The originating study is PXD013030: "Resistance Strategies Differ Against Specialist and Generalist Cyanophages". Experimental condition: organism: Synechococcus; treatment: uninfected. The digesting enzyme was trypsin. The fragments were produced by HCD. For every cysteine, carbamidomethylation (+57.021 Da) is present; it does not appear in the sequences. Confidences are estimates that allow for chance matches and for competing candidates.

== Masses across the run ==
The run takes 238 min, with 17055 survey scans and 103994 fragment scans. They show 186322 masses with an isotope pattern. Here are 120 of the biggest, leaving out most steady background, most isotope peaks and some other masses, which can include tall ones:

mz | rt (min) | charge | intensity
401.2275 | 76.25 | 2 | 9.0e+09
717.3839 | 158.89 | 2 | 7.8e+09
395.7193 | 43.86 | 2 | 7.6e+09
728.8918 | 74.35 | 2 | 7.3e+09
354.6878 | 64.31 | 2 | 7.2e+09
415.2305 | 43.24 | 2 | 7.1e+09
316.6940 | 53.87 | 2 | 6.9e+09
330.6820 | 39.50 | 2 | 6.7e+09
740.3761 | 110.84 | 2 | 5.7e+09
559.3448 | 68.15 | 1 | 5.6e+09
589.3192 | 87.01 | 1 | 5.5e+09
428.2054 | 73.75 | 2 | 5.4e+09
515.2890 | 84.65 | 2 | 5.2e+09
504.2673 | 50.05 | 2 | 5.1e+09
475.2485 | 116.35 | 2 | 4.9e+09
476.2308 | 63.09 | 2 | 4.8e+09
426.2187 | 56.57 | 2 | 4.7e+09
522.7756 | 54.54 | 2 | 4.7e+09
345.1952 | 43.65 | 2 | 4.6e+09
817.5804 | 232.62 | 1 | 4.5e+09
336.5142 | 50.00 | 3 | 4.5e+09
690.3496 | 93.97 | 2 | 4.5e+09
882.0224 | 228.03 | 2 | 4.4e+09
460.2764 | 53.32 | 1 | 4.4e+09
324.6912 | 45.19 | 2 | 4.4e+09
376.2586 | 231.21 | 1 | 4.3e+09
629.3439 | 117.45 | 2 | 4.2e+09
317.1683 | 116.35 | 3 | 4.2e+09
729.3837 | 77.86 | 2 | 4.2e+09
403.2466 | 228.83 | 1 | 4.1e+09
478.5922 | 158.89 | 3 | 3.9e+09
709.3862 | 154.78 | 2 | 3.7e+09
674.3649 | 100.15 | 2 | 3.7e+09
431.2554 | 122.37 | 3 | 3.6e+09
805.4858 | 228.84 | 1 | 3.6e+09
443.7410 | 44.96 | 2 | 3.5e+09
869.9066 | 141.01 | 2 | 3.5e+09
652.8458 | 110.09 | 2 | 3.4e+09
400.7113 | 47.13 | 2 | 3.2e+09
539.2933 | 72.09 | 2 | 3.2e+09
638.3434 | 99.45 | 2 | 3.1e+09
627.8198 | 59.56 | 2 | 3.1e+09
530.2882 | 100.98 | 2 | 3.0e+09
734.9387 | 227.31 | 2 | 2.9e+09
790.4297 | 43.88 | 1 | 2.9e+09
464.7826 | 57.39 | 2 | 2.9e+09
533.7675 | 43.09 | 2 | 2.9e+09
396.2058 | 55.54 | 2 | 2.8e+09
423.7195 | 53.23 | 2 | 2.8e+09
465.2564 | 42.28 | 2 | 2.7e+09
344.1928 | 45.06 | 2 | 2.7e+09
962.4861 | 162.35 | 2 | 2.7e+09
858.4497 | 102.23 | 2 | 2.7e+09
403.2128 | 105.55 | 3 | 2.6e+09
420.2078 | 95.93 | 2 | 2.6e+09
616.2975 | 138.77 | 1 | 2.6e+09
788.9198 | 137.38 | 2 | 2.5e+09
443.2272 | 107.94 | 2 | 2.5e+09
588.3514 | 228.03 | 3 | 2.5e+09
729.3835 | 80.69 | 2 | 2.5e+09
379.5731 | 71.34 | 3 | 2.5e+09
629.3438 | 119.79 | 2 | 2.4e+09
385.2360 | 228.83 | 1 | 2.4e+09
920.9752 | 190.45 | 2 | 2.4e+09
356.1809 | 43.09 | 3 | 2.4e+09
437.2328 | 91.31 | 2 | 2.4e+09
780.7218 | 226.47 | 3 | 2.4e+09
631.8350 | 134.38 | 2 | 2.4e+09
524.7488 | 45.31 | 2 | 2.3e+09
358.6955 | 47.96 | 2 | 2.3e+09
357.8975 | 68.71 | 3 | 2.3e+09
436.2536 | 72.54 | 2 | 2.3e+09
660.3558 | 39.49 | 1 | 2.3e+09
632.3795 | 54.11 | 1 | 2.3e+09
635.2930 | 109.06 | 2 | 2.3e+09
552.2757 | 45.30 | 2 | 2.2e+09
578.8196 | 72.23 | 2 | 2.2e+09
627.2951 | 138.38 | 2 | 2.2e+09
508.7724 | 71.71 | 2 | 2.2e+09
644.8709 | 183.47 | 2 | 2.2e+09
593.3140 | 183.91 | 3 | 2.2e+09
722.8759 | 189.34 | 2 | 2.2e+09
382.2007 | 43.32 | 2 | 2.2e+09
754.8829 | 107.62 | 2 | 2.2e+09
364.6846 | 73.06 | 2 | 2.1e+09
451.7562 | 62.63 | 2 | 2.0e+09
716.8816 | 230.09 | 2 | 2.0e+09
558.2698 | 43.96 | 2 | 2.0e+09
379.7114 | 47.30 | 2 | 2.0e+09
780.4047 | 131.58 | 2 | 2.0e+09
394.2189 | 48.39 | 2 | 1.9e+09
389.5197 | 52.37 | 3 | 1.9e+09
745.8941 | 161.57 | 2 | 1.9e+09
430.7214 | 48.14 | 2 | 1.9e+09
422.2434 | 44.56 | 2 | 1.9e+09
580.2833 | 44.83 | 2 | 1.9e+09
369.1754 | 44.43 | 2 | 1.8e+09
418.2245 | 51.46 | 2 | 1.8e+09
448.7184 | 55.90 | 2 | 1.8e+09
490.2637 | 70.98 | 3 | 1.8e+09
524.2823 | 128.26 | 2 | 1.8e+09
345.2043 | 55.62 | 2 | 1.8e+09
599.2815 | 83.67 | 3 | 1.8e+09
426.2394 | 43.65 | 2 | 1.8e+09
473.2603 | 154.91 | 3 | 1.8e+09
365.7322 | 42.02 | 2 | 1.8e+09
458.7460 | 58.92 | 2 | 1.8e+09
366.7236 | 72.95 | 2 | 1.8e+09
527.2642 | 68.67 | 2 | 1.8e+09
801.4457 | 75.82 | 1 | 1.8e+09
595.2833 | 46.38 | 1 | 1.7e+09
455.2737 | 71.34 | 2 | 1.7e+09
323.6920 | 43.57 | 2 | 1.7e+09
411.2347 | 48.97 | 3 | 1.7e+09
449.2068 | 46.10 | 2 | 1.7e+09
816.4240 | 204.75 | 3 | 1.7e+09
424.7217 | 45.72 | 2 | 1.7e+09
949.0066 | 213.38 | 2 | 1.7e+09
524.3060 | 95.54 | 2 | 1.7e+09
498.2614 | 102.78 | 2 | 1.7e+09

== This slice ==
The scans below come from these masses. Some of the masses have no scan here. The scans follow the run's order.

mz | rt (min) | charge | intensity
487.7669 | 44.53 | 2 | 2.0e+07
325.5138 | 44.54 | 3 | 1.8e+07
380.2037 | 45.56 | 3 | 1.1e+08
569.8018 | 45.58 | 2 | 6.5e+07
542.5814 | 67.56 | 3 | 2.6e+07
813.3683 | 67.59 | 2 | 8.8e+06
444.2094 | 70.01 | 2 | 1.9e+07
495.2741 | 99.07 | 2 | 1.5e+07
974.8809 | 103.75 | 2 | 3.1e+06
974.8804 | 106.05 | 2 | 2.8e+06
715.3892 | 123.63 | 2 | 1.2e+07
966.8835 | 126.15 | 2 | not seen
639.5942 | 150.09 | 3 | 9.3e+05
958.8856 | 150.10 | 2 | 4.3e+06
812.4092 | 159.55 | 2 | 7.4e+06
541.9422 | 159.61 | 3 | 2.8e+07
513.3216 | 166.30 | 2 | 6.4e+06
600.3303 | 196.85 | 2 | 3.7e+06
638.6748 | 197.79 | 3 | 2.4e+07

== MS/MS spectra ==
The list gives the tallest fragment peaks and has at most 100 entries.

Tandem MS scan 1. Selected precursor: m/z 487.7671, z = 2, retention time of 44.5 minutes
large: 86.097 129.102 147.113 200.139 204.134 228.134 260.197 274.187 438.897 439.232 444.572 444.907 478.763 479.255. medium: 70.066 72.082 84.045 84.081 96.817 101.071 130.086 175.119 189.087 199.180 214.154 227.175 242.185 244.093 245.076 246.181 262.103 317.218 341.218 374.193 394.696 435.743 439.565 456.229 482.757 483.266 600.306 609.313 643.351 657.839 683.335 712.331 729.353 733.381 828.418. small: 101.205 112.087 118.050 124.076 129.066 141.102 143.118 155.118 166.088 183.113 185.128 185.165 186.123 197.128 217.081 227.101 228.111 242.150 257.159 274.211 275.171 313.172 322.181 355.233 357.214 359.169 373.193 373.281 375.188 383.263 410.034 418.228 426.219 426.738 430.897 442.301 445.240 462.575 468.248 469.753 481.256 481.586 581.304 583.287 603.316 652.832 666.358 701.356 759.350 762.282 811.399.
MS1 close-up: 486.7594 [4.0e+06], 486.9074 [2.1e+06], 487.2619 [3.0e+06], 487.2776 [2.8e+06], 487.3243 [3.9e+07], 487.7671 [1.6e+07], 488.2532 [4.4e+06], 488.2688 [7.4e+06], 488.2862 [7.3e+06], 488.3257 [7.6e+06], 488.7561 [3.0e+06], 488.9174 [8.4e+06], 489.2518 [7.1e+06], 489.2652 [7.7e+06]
Peaks accounted for: 72.082 is imm. V, 84.045 is imm. E-H2O, 84.081 is imm. K-NH3, 86.097 is imm. L/I, 101.071 is a1, 112.087 is imm. R-NH3, 129.102 is y1-H2O, 130.086 is y1-NH3, 147.113 is y1, 214.154 is a2, 242.150 is b2, 246.181 is y2, 357.214 is y3-H2O, 359.169 is internal SRD, 478.763 is p-H2O(2+), 479.255 is p-NH3(2+), 583.287 is b5-NH3, 600.306 is b5, 701.356 is a6, 712.331 is b6-NH3, 729.353 is b6, 733.381 is y6, 811.399 is b7-NH3, 828.418 is b7
Peptide call: QLSRDEVK
Estimated confidence: 0.95

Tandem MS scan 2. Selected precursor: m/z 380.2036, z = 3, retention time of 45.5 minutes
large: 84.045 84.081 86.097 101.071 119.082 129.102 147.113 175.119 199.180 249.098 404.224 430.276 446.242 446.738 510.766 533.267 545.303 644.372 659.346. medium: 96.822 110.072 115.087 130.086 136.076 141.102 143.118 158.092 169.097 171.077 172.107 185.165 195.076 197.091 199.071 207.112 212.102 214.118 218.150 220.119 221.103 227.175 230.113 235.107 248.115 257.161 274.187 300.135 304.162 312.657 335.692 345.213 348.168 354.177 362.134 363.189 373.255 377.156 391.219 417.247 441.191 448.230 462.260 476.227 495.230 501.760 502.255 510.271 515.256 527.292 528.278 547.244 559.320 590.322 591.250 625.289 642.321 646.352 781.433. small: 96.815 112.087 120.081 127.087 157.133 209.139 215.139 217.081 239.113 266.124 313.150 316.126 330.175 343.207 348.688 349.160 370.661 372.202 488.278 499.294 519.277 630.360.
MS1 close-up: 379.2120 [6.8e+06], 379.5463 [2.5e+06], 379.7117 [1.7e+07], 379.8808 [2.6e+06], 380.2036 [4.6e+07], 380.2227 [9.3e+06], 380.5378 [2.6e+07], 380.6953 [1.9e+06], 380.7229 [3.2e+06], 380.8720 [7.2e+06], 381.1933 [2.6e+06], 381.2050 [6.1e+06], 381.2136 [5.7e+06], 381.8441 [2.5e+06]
Peaks accounted for: 84.045 is imm. Q-NH3, 101.071 is imm. Q, 110.072 is imm. H, 112.087 is imm. R-NH3, 158.092 is y1-NH3, 175.119 is y1, 212.102 is b2-H2O, 230.113 is b2, 239.113 is b4-H2O(2+), 248.115 is b4(2+), 257.161 is y2-NH3, 274.187 is y2, 330.175 is a3, 373.255 is y3, 391.219 is y7(2+), 430.276 is y4, 446.738 is y8-NH3(2+), 495.230 is b4, 510.766 is y9-NH3(2+), 519.277 is y9(2+), 528.278 is y5-NH3, 545.303 is y5, 644.372 is y6, 781.433 is y7
Peptide call: TQQHVN(+0.98)GVVR
Estimated confidence: 0.99

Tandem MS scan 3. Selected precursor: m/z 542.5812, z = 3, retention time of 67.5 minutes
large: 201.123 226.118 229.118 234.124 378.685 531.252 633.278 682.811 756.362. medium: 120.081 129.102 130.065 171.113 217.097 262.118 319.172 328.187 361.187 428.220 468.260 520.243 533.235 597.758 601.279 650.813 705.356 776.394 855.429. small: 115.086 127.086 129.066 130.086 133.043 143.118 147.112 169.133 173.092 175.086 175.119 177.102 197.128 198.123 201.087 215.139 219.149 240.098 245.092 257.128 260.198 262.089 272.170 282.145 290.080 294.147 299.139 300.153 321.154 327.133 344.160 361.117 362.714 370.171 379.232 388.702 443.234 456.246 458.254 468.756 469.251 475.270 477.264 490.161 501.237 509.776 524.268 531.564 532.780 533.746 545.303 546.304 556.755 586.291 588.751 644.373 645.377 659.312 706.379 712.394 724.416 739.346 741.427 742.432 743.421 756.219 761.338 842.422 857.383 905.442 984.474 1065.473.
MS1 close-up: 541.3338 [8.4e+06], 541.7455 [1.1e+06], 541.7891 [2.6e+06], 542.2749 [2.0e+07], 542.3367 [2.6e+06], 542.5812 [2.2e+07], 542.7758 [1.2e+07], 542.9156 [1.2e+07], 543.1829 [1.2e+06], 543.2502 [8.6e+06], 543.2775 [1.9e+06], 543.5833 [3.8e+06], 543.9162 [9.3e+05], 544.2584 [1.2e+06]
Peaks accounted for: 120.081 is imm. F, 129.102 is y1-H2O, 130.086 is y1-NH3, 133.043 is imm. C(cam), 147.112 is y1, 234.124 is a2, 245.092 is b2-NH3, 262.118 is b2, 282.145 is internal VAE-H2O, 294.147 is y2, 300.153 is internal VAE, 344.160 is b3-NH3, 361.117 is internal AEC, 361.187 is b3, 388.702 is y7(2+), 456.246 is y4-CH4SO, 490.161 is internal AECE, 501.237 is y9-CH4SO(2+), 520.243 is y4, 533.235 is y9(2+), 588.751 is y10-H2O(2+), 597.758 is y10(2+), 601.279 is y11-CH4SO(2+), 633.278 is y11(2+), 650.813 is y12-CH4SO(2+), 682.811 is y12(2+), 705.356 is y6, 712.394 is y7-CH4SO, 776.394 is y7, 905.442 is y8, 1065.473 is y9
Peptide call: NFVAECEAGKPEM(+15.99)K
Estimated confidence: 0.99
Looks chimeric with: VEVPQPDGSR, charge 2, m/z 542.27; its peaks: 175.119 is y1, 229.118 is b2, 319.172 is y3, 328.187 is b3, 531.252 is y5, 659.312 is y6, 756.362 is y7, 855.429 is y8, 984.474 is y9

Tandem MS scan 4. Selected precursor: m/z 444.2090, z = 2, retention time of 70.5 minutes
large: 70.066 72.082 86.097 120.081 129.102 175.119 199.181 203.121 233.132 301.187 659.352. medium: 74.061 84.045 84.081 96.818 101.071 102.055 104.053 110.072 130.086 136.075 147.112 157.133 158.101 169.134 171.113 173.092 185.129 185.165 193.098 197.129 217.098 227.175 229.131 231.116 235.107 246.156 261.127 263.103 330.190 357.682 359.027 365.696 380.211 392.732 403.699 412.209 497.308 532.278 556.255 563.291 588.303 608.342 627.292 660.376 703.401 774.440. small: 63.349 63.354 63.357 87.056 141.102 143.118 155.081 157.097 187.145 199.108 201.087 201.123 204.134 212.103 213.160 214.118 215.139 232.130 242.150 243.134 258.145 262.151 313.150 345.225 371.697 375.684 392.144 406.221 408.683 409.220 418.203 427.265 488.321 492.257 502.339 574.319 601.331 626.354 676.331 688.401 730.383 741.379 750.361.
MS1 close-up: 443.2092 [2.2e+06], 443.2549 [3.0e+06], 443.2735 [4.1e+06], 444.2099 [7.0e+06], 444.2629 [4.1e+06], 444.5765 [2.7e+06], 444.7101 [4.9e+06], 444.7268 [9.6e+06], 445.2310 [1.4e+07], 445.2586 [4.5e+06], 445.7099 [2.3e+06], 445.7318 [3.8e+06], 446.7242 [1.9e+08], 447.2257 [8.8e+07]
Peaks accounted for: 86.097 is imm. L/I, 104.053 is imm. M, 120.081 is imm. F, 175.119 is y1, 197.129 is b2-CH4SO, 233.132 is a2, 261.127 is b2, 262.151 is y2, 409.220 is y3, 412.209 is p-CH4SO(2+), 492.257 is y4-CH4SO, 556.255 is y4, 563.291 is y5-CH4SO, 627.292 is y5
Peptide call: M(+15.99)LAM(+15.99)FSR
Estimated confidence: 0.99

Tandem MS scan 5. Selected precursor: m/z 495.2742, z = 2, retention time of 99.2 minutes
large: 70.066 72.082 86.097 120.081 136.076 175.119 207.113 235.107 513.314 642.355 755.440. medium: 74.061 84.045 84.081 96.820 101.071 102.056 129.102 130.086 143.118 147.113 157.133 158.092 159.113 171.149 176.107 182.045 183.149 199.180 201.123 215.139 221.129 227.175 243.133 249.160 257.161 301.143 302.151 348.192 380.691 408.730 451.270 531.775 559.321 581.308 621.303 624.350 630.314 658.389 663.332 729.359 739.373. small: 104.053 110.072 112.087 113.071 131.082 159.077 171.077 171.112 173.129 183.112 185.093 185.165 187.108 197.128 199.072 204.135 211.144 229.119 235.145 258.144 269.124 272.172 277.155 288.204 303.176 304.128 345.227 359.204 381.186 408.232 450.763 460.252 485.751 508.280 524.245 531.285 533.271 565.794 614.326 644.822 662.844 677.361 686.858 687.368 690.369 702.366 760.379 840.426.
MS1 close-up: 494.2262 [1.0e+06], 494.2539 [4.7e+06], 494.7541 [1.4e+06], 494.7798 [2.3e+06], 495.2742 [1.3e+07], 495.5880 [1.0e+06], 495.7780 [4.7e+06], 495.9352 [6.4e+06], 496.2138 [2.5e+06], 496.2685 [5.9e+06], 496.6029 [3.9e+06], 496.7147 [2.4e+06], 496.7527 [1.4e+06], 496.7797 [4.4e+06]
Peaks accounted for: 70.066 is imm. P, 84.045 is imm. E-H2O, 86.097 is imm. L/I, 101.071 is imm. Q, 102.056 is imm. E, 112.087 is imm. R-NH3, 136.076 is imm. Y, 158.092 is y1-NH3, 175.119 is y1, 183.149 is internal PL-CO, 207.113 is a2, 211.144 is internal PL, 215.139 is internal LE-CO, 235.107 is b2, 243.133 is internal LE, 249.160 is internal YL-CO, 257.161 is y4(2+), 277.155 is internal YL, 303.176 is y2, 348.192 is b3, 513.314 is y4, 624.350 is y5-H2O, 642.355 is y5, 687.368 is b6, 755.440 is y6
Peptide call: AYLEPLQR
Estimated confidence: 0.45

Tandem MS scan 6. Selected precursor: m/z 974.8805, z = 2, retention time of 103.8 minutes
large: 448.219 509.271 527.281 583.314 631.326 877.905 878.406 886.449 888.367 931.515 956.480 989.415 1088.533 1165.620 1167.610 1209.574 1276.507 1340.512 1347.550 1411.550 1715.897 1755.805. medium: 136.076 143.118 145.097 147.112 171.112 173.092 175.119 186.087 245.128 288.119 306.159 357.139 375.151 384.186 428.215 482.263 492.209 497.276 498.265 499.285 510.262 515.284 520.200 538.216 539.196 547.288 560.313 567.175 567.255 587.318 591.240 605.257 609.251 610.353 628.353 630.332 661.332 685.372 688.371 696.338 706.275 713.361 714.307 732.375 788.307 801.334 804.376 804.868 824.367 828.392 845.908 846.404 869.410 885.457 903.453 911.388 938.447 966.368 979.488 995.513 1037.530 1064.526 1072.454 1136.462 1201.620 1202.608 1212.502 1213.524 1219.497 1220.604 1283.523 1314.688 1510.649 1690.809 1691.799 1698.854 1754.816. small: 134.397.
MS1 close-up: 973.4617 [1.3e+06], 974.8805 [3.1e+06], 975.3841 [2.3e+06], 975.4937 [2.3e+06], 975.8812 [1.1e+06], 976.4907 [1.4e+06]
Peaks accounted for: 136.076 is imm. Y, 145.097 is a2, 173.092 is b2, 175.119 is y1, 288.119 is b3, 306.159 is y2, 357.139 is b4-H2O, 375.151 is b4, 520.200 is b5-H2O, 538.216 is b5, 591.240 is b6-H2O, 609.251 is b6, 706.275 is y12(2+), 714.307 is y5, 801.334 is y6, 824.367 is y7-CH4SO, 888.367 is y7, 966.368 is p-NH3(2+), 989.415 is y8, 1219.497 is y10-CH4SO, 1276.507 is y11-CH4SO, 1340.512 is y11, 1347.550 is y12-CH4SO, 1411.550 is y12
Peptide call: TADSYAGMM(+31.99)TSSFNM(+15.99)MR
Estimated confidence: 0.50
Close rivals: TADSYAGM(+31.99)MTSSFNM(+15.99)MR (0.35)
Too few site-determining ions to place the modification firmly.

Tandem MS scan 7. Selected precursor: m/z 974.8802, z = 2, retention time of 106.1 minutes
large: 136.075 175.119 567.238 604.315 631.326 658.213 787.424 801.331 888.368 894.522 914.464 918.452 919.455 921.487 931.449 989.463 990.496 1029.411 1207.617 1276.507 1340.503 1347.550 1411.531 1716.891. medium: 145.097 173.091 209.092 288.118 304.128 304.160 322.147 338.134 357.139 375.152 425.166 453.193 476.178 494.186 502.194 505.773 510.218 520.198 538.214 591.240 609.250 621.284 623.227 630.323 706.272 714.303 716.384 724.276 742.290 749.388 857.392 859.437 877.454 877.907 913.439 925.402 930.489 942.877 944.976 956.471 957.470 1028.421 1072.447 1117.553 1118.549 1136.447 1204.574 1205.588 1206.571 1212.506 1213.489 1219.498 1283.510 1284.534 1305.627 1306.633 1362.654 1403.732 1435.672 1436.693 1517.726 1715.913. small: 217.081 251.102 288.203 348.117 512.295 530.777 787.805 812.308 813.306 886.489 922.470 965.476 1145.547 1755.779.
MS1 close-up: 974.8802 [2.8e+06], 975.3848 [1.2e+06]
Peaks accounted for: 136.075 is imm. Y, 145.097 is a2, 173.091 is b2, 175.119 is y1, 288.118 is b3, 357.139 is b4-H2O, 375.152 is b4, 453.193 is y3, 510.218 is a5, 520.198 is b5-H2O, 538.214 is b5, 567.238 is y4, 591.240 is b6-H2O, 609.250 is b6, 706.272 is y12(2+), 714.303 is y5, 787.805 is y13(2+), 801.331 is y6, 888.368 is y7, 942.877 is p-CH4SO(2+), 1276.507 is y11-CH4SO, 1340.503 is y11, 1347.550 is y12-CH4SO, 1411.531 is y12
Peptide call: TADSYAGM(+31.99)MTSSFNMM(+15.99)R
Estimated confidence: 0.45
Close rivals: TADSYAGMM(+31.99)TSSFNM(+15.99)MR (0.25); TADSYAGM(+31.99)MTSSFNM(+15.99)MR (0.15)
Too few site-determining ions to place the modification firmly.

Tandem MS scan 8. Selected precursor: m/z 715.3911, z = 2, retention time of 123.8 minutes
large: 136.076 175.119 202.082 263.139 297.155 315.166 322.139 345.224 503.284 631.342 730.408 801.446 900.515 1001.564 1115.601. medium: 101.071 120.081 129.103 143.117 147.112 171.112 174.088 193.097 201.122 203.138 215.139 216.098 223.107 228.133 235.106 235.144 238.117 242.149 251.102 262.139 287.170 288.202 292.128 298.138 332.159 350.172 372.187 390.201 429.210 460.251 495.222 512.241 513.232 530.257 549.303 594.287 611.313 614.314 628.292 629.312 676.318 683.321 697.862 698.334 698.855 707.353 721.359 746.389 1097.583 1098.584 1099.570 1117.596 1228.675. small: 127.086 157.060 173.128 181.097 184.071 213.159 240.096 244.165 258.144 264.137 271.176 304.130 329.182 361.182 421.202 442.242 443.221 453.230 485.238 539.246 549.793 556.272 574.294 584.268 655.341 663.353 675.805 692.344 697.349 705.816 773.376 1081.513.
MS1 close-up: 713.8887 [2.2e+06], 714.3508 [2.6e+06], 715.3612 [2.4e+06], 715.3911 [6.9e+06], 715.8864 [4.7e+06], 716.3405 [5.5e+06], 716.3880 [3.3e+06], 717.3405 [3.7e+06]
Peaks accounted for: 101.071 is imm. Q, 129.103 is y1-H2O, 143.117 is internal VA-CO, 147.112 is y1, 171.112 is internal VA, 173.128 is internal SL-CO, 174.088 is a2, 184.071 is b2-H2O, 201.122 is internal SL, 202.082 is b2, 216.098 is internal NT, 228.133 is internal LN, 242.149 is internal QL, 262.139 is y2, 287.170 is a3, 297.155 is b3-H2O, 298.138 is b3-NH3, 315.166 is b3, 329.182 is internal LNT, 372.187 is y3-H2O, 390.201 is y3, 429.210 is b4, 442.242 is y8-NH3(2+), 485.238 is internal QLQD, 503.284 is y4, 512.241 is b5-H2O, 513.232 is b5-NH3, 530.257 is b5, 549.303 is y10-H2O(2+), 549.793 is y10-NH3(2+), 611.313 is b6-H2O, 614.314 is y5-NH3, 631.342 is y5, 730.408 is y6, 801.446 is y7, 900.515 is y8, 1001.564 is y9, 1097.583 is y10-H2O, 1098.584 is y10-NH3, 1115.601 is y10, 1228.675 is y11
Peptide call: NSLNTVAVQLQDK
Estimated confidence: 0.90

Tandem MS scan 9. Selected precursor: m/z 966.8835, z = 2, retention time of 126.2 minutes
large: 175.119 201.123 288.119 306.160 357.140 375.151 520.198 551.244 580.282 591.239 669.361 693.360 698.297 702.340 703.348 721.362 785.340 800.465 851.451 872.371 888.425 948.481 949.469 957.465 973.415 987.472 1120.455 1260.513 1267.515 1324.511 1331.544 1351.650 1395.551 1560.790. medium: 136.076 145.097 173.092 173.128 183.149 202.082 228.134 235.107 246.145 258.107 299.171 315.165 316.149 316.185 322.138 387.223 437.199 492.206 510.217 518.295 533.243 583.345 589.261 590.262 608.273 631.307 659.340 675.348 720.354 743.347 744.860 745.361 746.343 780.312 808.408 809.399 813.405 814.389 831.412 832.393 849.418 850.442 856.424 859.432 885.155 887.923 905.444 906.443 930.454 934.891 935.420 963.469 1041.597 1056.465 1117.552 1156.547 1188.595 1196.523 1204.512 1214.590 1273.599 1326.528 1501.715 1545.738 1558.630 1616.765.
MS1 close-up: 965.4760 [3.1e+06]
Peaks accounted for: 136.076 is imm. Y, 145.097 is a2, 173.092 is b2, 175.119 is y1, 288.119 is b3, 306.160 is y2, 322.138 is internal SYA, 357.140 is b4-H2O, 375.151 is b4, 437.199 is y3, 520.198 is b5-H2O, 551.244 is y4, 591.239 is b6-H2O, 785.340 is y6, 872.371 is y7, 973.415 is y8, 1056.465 is y9-CH4SO, 1120.455 is y9, 1260.513 is y11-CH4SO, 1324.511 is y11, 1331.544 is y12-CH4SO, 1395.551 is y12, 1558.630 is y13
Peptide call: TADSYAGM(+15.99)M(+15.99)TSSFNMMR
Estimated confidence: 0.99

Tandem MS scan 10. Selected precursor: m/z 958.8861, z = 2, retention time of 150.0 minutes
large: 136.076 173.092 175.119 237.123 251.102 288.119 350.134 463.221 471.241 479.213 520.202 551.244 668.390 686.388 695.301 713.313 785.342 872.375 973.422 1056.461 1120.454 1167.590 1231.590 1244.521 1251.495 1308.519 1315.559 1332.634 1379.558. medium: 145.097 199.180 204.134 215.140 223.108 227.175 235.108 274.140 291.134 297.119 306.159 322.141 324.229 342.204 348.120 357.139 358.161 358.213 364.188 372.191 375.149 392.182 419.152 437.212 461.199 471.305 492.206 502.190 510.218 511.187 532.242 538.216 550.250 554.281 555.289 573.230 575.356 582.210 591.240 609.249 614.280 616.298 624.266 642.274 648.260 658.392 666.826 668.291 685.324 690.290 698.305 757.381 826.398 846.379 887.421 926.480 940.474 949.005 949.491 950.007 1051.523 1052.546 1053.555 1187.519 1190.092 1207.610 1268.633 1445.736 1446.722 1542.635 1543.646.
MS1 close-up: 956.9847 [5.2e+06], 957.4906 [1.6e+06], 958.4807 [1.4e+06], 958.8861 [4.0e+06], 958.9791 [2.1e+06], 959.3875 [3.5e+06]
Against scan 9, the neutral mass is about 15.99 Da lighter. Shared peaks include that scan's b4, y1, y2, y4, y6, y7, y8 and y9. Moved by the same mass: that scan's y11 to 1308.519, y12 to 1379.558, y13 to 1542.635.
Peaks accounted for: 136.076 is imm. Y, 145.097 is a2, 173.092 is b2, 175.119 is y1, 288.119 is b3, 306.159 is y2, 322.141 is internal SYA, 357.139 is b4-H2O, 375.149 is b4, 510.218 is a5, 520.202 is b5-H2O, 538.216 is b5, 551.244 is y4, 591.240 is b6-H2O, 609.249 is b6, 648.260 is b7-H2O, 690.290 is y12(2+), 698.305 is y5, 785.342 is y6, 872.375 is y7, 973.422 is y8, 1056.461 is y9-CH4SO, 1120.454 is y9, 1244.521 is y11-CH4SO, 1251.495 is y10, 1308.519 is y11, 1315.559 is y12-CH4SO, 1379.558 is y12, 1542.635 is y13, 1543.646 is y13 isotope
Peptide call: TADSYAGMM(+15.99)TSSFNMMR
Estimated confidence: 0.98

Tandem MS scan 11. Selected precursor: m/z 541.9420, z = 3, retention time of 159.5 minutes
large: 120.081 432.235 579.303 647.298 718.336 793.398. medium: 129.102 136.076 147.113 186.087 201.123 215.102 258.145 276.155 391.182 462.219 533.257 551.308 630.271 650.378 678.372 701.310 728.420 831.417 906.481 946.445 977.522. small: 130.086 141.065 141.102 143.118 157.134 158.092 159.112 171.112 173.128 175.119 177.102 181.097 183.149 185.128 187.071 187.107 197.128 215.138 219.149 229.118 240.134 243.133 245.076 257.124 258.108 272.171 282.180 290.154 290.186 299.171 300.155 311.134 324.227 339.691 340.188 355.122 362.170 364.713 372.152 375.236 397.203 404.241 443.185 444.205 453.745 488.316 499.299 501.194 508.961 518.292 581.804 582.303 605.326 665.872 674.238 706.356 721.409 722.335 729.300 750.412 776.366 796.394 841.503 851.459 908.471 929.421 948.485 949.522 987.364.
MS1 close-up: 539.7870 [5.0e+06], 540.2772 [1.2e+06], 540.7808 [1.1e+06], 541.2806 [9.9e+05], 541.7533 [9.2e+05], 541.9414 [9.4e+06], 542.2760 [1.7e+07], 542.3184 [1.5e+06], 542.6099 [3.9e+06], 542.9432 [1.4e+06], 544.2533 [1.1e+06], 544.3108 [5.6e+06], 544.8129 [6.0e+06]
Peaks accounted for: 120.081 is imm. F, 129.102 is y1-H2O, 130.086 is y1-NH3, 147.113 is y1, 157.134 is internal LA-CO, 158.092 is internal AN-CO, 185.128 is internal LA, 186.087 is internal AN, 187.071 is internal AD, 187.107 is internal VD-CO, 201.123 is internal DL-CO, 215.102 is internal VD, 229.118 is internal DL, 245.076 is internal DE, 257.124 is internal ANA, 258.108 is internal AAD, 258.145 is y2-H2O, 276.155 is y2, 290.154 is b5(2+), 299.171 is internal LAN, 300.155 is internal DLA, 339.691 is b6(2+), 362.170 is internal FVD, 372.152 is internal NAAD, 391.182 is y3, 397.203 is b7(2+), 404.241 is a4, 432.235 is b4, 444.205 is y4-H2O, 453.745 is b8(2+), 462.219 is y4, 533.257 is y5, 551.308 is a5, 579.303 is b5, 581.804 is b11(2+), 630.271 is y6-NH3, 647.298 is y6, 650.378 is a6, 678.372 is b6, 701.310 is y7-NH3, 718.336 is y7, 776.366 is b7-NH3, 793.398 is b7, 831.417 is y8, 906.481 is b8, 929.421 is y9-NH3, 946.445 is y9, 949.522 is a9, 977.522 is b9
Peptide call: RGFAFVDLANAADEK
Estimated confidence: 0.99

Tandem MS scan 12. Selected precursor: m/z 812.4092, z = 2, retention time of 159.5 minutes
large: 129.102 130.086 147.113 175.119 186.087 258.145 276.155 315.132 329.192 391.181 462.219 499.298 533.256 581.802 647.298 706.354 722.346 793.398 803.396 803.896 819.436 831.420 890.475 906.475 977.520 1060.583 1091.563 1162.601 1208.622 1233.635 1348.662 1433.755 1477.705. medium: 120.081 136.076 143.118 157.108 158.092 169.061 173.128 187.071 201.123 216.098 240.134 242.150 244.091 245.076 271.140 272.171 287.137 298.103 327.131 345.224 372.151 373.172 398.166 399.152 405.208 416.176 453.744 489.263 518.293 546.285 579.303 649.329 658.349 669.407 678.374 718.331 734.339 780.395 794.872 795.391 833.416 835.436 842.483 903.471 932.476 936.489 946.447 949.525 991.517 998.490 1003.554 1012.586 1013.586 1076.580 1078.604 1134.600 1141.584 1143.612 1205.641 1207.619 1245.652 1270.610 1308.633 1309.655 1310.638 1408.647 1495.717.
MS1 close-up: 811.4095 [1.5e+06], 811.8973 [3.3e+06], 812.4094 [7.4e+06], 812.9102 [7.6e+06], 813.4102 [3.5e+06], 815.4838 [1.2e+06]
The same neutral mass as scan 11, in a different charge state and at about the same time. The peaks in common include scan 11's y2, y3, y4, y5, y6, y7, y8 and y9.
Peaks accounted for: 120.081 is imm. F, 129.102 is y1-H2O, 130.086 is y1-NH3, 147.113 is y1, 158.092 is internal AN-CO, 186.087 is internal AN, 187.071 is internal AD, 245.076 is internal DE, 258.145 is y2-H2O, 276.155 is y2, 372.151 is internal NAAD, 373.172 is y3-H2O, 391.181 is y3, 453.744 is b8(2+), 462.219 is y4, 489.263 is b9(2+), 533.256 is y5, 546.285 is b10(2+), 579.303 is b5, 581.802 is b11(2+), 647.298 is y6, 678.374 is b6, 718.331 is y7, 793.398 is b7, 803.396 is p-H2O(2+), 803.896 is p-NH3(2+), 831.420 is y8, 906.475 is b8, 946.447 is y9, 949.525 is a9, 977.520 is b9, 1091.563 is b10, 1134.600 is a11, 1162.601 is b11, 1205.641 is a12, 1233.635 is b12, 1348.662 is b13, 1477.705 is b14
Peptide call: RGFAFVDLANAADEK
Estimated confidence: 0.99

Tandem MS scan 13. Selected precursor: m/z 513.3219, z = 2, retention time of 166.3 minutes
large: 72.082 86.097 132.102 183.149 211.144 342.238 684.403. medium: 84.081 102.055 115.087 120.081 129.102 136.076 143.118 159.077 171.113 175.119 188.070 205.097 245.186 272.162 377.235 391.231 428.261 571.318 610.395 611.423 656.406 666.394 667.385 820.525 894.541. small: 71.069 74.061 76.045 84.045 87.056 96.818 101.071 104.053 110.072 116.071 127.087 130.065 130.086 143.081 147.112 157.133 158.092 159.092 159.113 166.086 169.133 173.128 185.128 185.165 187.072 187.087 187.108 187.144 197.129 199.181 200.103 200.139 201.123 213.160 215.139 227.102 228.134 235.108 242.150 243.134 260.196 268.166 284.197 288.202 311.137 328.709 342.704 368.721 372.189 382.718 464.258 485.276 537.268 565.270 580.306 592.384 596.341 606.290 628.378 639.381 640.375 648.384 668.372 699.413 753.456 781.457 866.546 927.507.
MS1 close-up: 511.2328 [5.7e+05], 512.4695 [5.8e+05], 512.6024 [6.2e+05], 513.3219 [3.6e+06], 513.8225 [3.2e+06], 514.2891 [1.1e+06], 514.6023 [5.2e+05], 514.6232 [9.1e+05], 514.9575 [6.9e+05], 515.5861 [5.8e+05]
Peaks accounted for: 84.081 is imm. K-NH3, 86.097 is imm. L/I, 87.056 is imm. N, 132.102 is y1, 143.118 is internal LG-CO, 171.113 is internal LG, 173.128 is internal SL-CO, 183.149 is internal IP-CO, 200.139 is b2, 201.123 is internal SL, 211.144 is internal IP, 245.186 is y2, 268.166 is internal GIP, 284.197 is internal LGI, 342.238 is y3, 342.704 is b7(2+), 372.189 is internal NSLG, 382.718 is b8-NH3(2+), 391.231 is b8(2+), 571.318 is b6, 656.406 is a7, 666.394 is b7-H2O, 684.403 is b7, 753.456 is a8, 781.457 is b8, 866.546 is a9, 894.541 is b9
Peptide call: KANSLGIPII
Estimated confidence: 0.95

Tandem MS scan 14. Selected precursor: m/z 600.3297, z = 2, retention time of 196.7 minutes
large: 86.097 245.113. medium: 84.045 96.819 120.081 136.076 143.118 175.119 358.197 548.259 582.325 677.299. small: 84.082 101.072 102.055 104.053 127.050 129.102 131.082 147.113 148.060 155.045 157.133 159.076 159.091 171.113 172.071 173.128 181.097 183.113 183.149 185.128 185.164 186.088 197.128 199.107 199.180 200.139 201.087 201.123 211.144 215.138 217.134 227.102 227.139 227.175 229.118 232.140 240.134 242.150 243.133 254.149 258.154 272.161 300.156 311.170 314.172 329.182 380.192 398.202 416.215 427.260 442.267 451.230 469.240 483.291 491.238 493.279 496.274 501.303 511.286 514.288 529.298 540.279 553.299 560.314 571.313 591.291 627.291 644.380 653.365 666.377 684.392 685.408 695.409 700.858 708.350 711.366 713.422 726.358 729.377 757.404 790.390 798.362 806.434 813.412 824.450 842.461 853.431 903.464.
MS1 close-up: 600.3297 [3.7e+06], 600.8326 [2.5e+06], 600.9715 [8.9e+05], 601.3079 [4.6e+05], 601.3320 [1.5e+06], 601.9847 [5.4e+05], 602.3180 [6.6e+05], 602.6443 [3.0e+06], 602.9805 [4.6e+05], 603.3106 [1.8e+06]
Peaks accounted for: 84.045 is imm. E-H2O, 86.097 is imm. L/I, 102.055 is imm. E, 131.082 is a2, 143.118 is internal LG-CO, 148.060 is y1, 157.133 is internal AL-CO, 159.076 is b2, 171.113 is internal LG, 173.128 is internal SI-CO, 183.113 is internal SI-H2O, 183.149 is internal LP-CO, 185.128 is internal AL, 201.123 is internal SI, 211.144 is internal LP, 215.138 is internal LE-CO, 227.102 is y2-H2O, 242.150 is internal ALG, 243.133 is internal LE, 245.113 is y2, 254.149 is b3-H2O, 272.161 is b3, 311.170 is b4-H2O, 314.172 is internal ALE, 329.182 is b4, 358.197 is y3, 398.202 is b5-H2O, 416.215 is b5, 501.303 is a6, 511.286 is b6-H2O, 529.298 is b6, 582.325 is b7-H2O, 695.409 is b8-H2O, 713.422 is b8, 824.450 is b9-H2O, 842.461 is b9
Peptide call: SALGSIALELPE
Estimated confidence: 0.99

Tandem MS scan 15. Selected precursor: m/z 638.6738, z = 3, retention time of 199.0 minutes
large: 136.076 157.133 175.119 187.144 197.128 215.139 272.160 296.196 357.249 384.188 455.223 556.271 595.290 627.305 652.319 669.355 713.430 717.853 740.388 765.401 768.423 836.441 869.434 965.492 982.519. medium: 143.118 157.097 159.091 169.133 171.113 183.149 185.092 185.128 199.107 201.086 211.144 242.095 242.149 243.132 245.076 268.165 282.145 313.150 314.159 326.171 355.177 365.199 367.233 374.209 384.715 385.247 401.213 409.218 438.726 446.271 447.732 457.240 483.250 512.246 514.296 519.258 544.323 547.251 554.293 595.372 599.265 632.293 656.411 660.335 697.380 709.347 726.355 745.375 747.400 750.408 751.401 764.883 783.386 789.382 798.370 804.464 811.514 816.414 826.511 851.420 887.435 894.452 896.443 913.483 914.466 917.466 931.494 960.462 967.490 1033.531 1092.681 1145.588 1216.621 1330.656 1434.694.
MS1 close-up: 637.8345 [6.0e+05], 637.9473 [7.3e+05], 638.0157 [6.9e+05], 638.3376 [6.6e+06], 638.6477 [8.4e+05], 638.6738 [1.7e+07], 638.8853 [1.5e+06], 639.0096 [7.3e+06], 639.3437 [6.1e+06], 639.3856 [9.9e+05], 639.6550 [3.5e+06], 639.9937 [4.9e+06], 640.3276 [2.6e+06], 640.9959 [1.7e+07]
Peaks accounted for: 157.133 is a2, 159.091 is imm. W, 175.119 is y1, 185.128 is b2, 242.149 is internal ALG, 282.145 is internal PPS, 296.196 is internal PVV, 409.218 is y3, 483.250 is y8(2+), 595.290 is y4, 599.265 is internal PPSSTE, 652.319 is y5, 656.411 is b7-H2O, 709.347 is y13-NH3(2+), 717.853 is y13(2+), 747.400 is y6-H2O, 765.401 is y6, 836.441 is y7, 913.483 is y17-NH3(2+), 965.492 is y8, 1434.694 is y13
Peptide call: AIPVVPPSSTEALGWSFR
Estimated confidence: 0.99

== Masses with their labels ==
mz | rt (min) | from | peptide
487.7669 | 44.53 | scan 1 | QLSRDEVK
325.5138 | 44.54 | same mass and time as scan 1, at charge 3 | QLSRDEVK
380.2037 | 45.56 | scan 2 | TQQHVN(+0.98)GVVR
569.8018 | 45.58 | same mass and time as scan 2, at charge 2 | TQQHVN(+0.98)GVVR
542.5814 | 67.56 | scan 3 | NFVAECEAGKPEM(+15.99)K
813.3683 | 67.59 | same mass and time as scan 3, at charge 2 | NFVAECEAGKPEM(+15.99)K
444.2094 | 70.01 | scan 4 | M(+15.99)LAM(+15.99)FSR
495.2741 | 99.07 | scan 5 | AYLEPLQR (only a guess)
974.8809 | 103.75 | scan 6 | TADSYAGMM(+31.99)TSSFNM(+15.99)MR (site uncertain)
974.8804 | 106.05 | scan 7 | TADSYAGM(+31.99)MTSSFNMM(+15.99)R (site uncertain)
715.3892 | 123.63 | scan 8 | NSLNTVAVQLQDK
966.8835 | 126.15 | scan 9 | TADSYAGM(+15.99)M(+15.99)TSSFNMMR
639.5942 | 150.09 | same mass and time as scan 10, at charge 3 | TADSYAGMM(+15.99)TSSFNMMR
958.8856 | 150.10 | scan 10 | TADSYAGMM(+15.99)TSSFNMMR
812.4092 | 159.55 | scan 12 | RGFAFVDLANAADEK
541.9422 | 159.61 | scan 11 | RGFAFVDLANAADEK
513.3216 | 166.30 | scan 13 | KANSLGIPII
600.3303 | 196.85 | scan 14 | SALGSIALELPE
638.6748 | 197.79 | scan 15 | AIPVVPPSSTEALGWSFR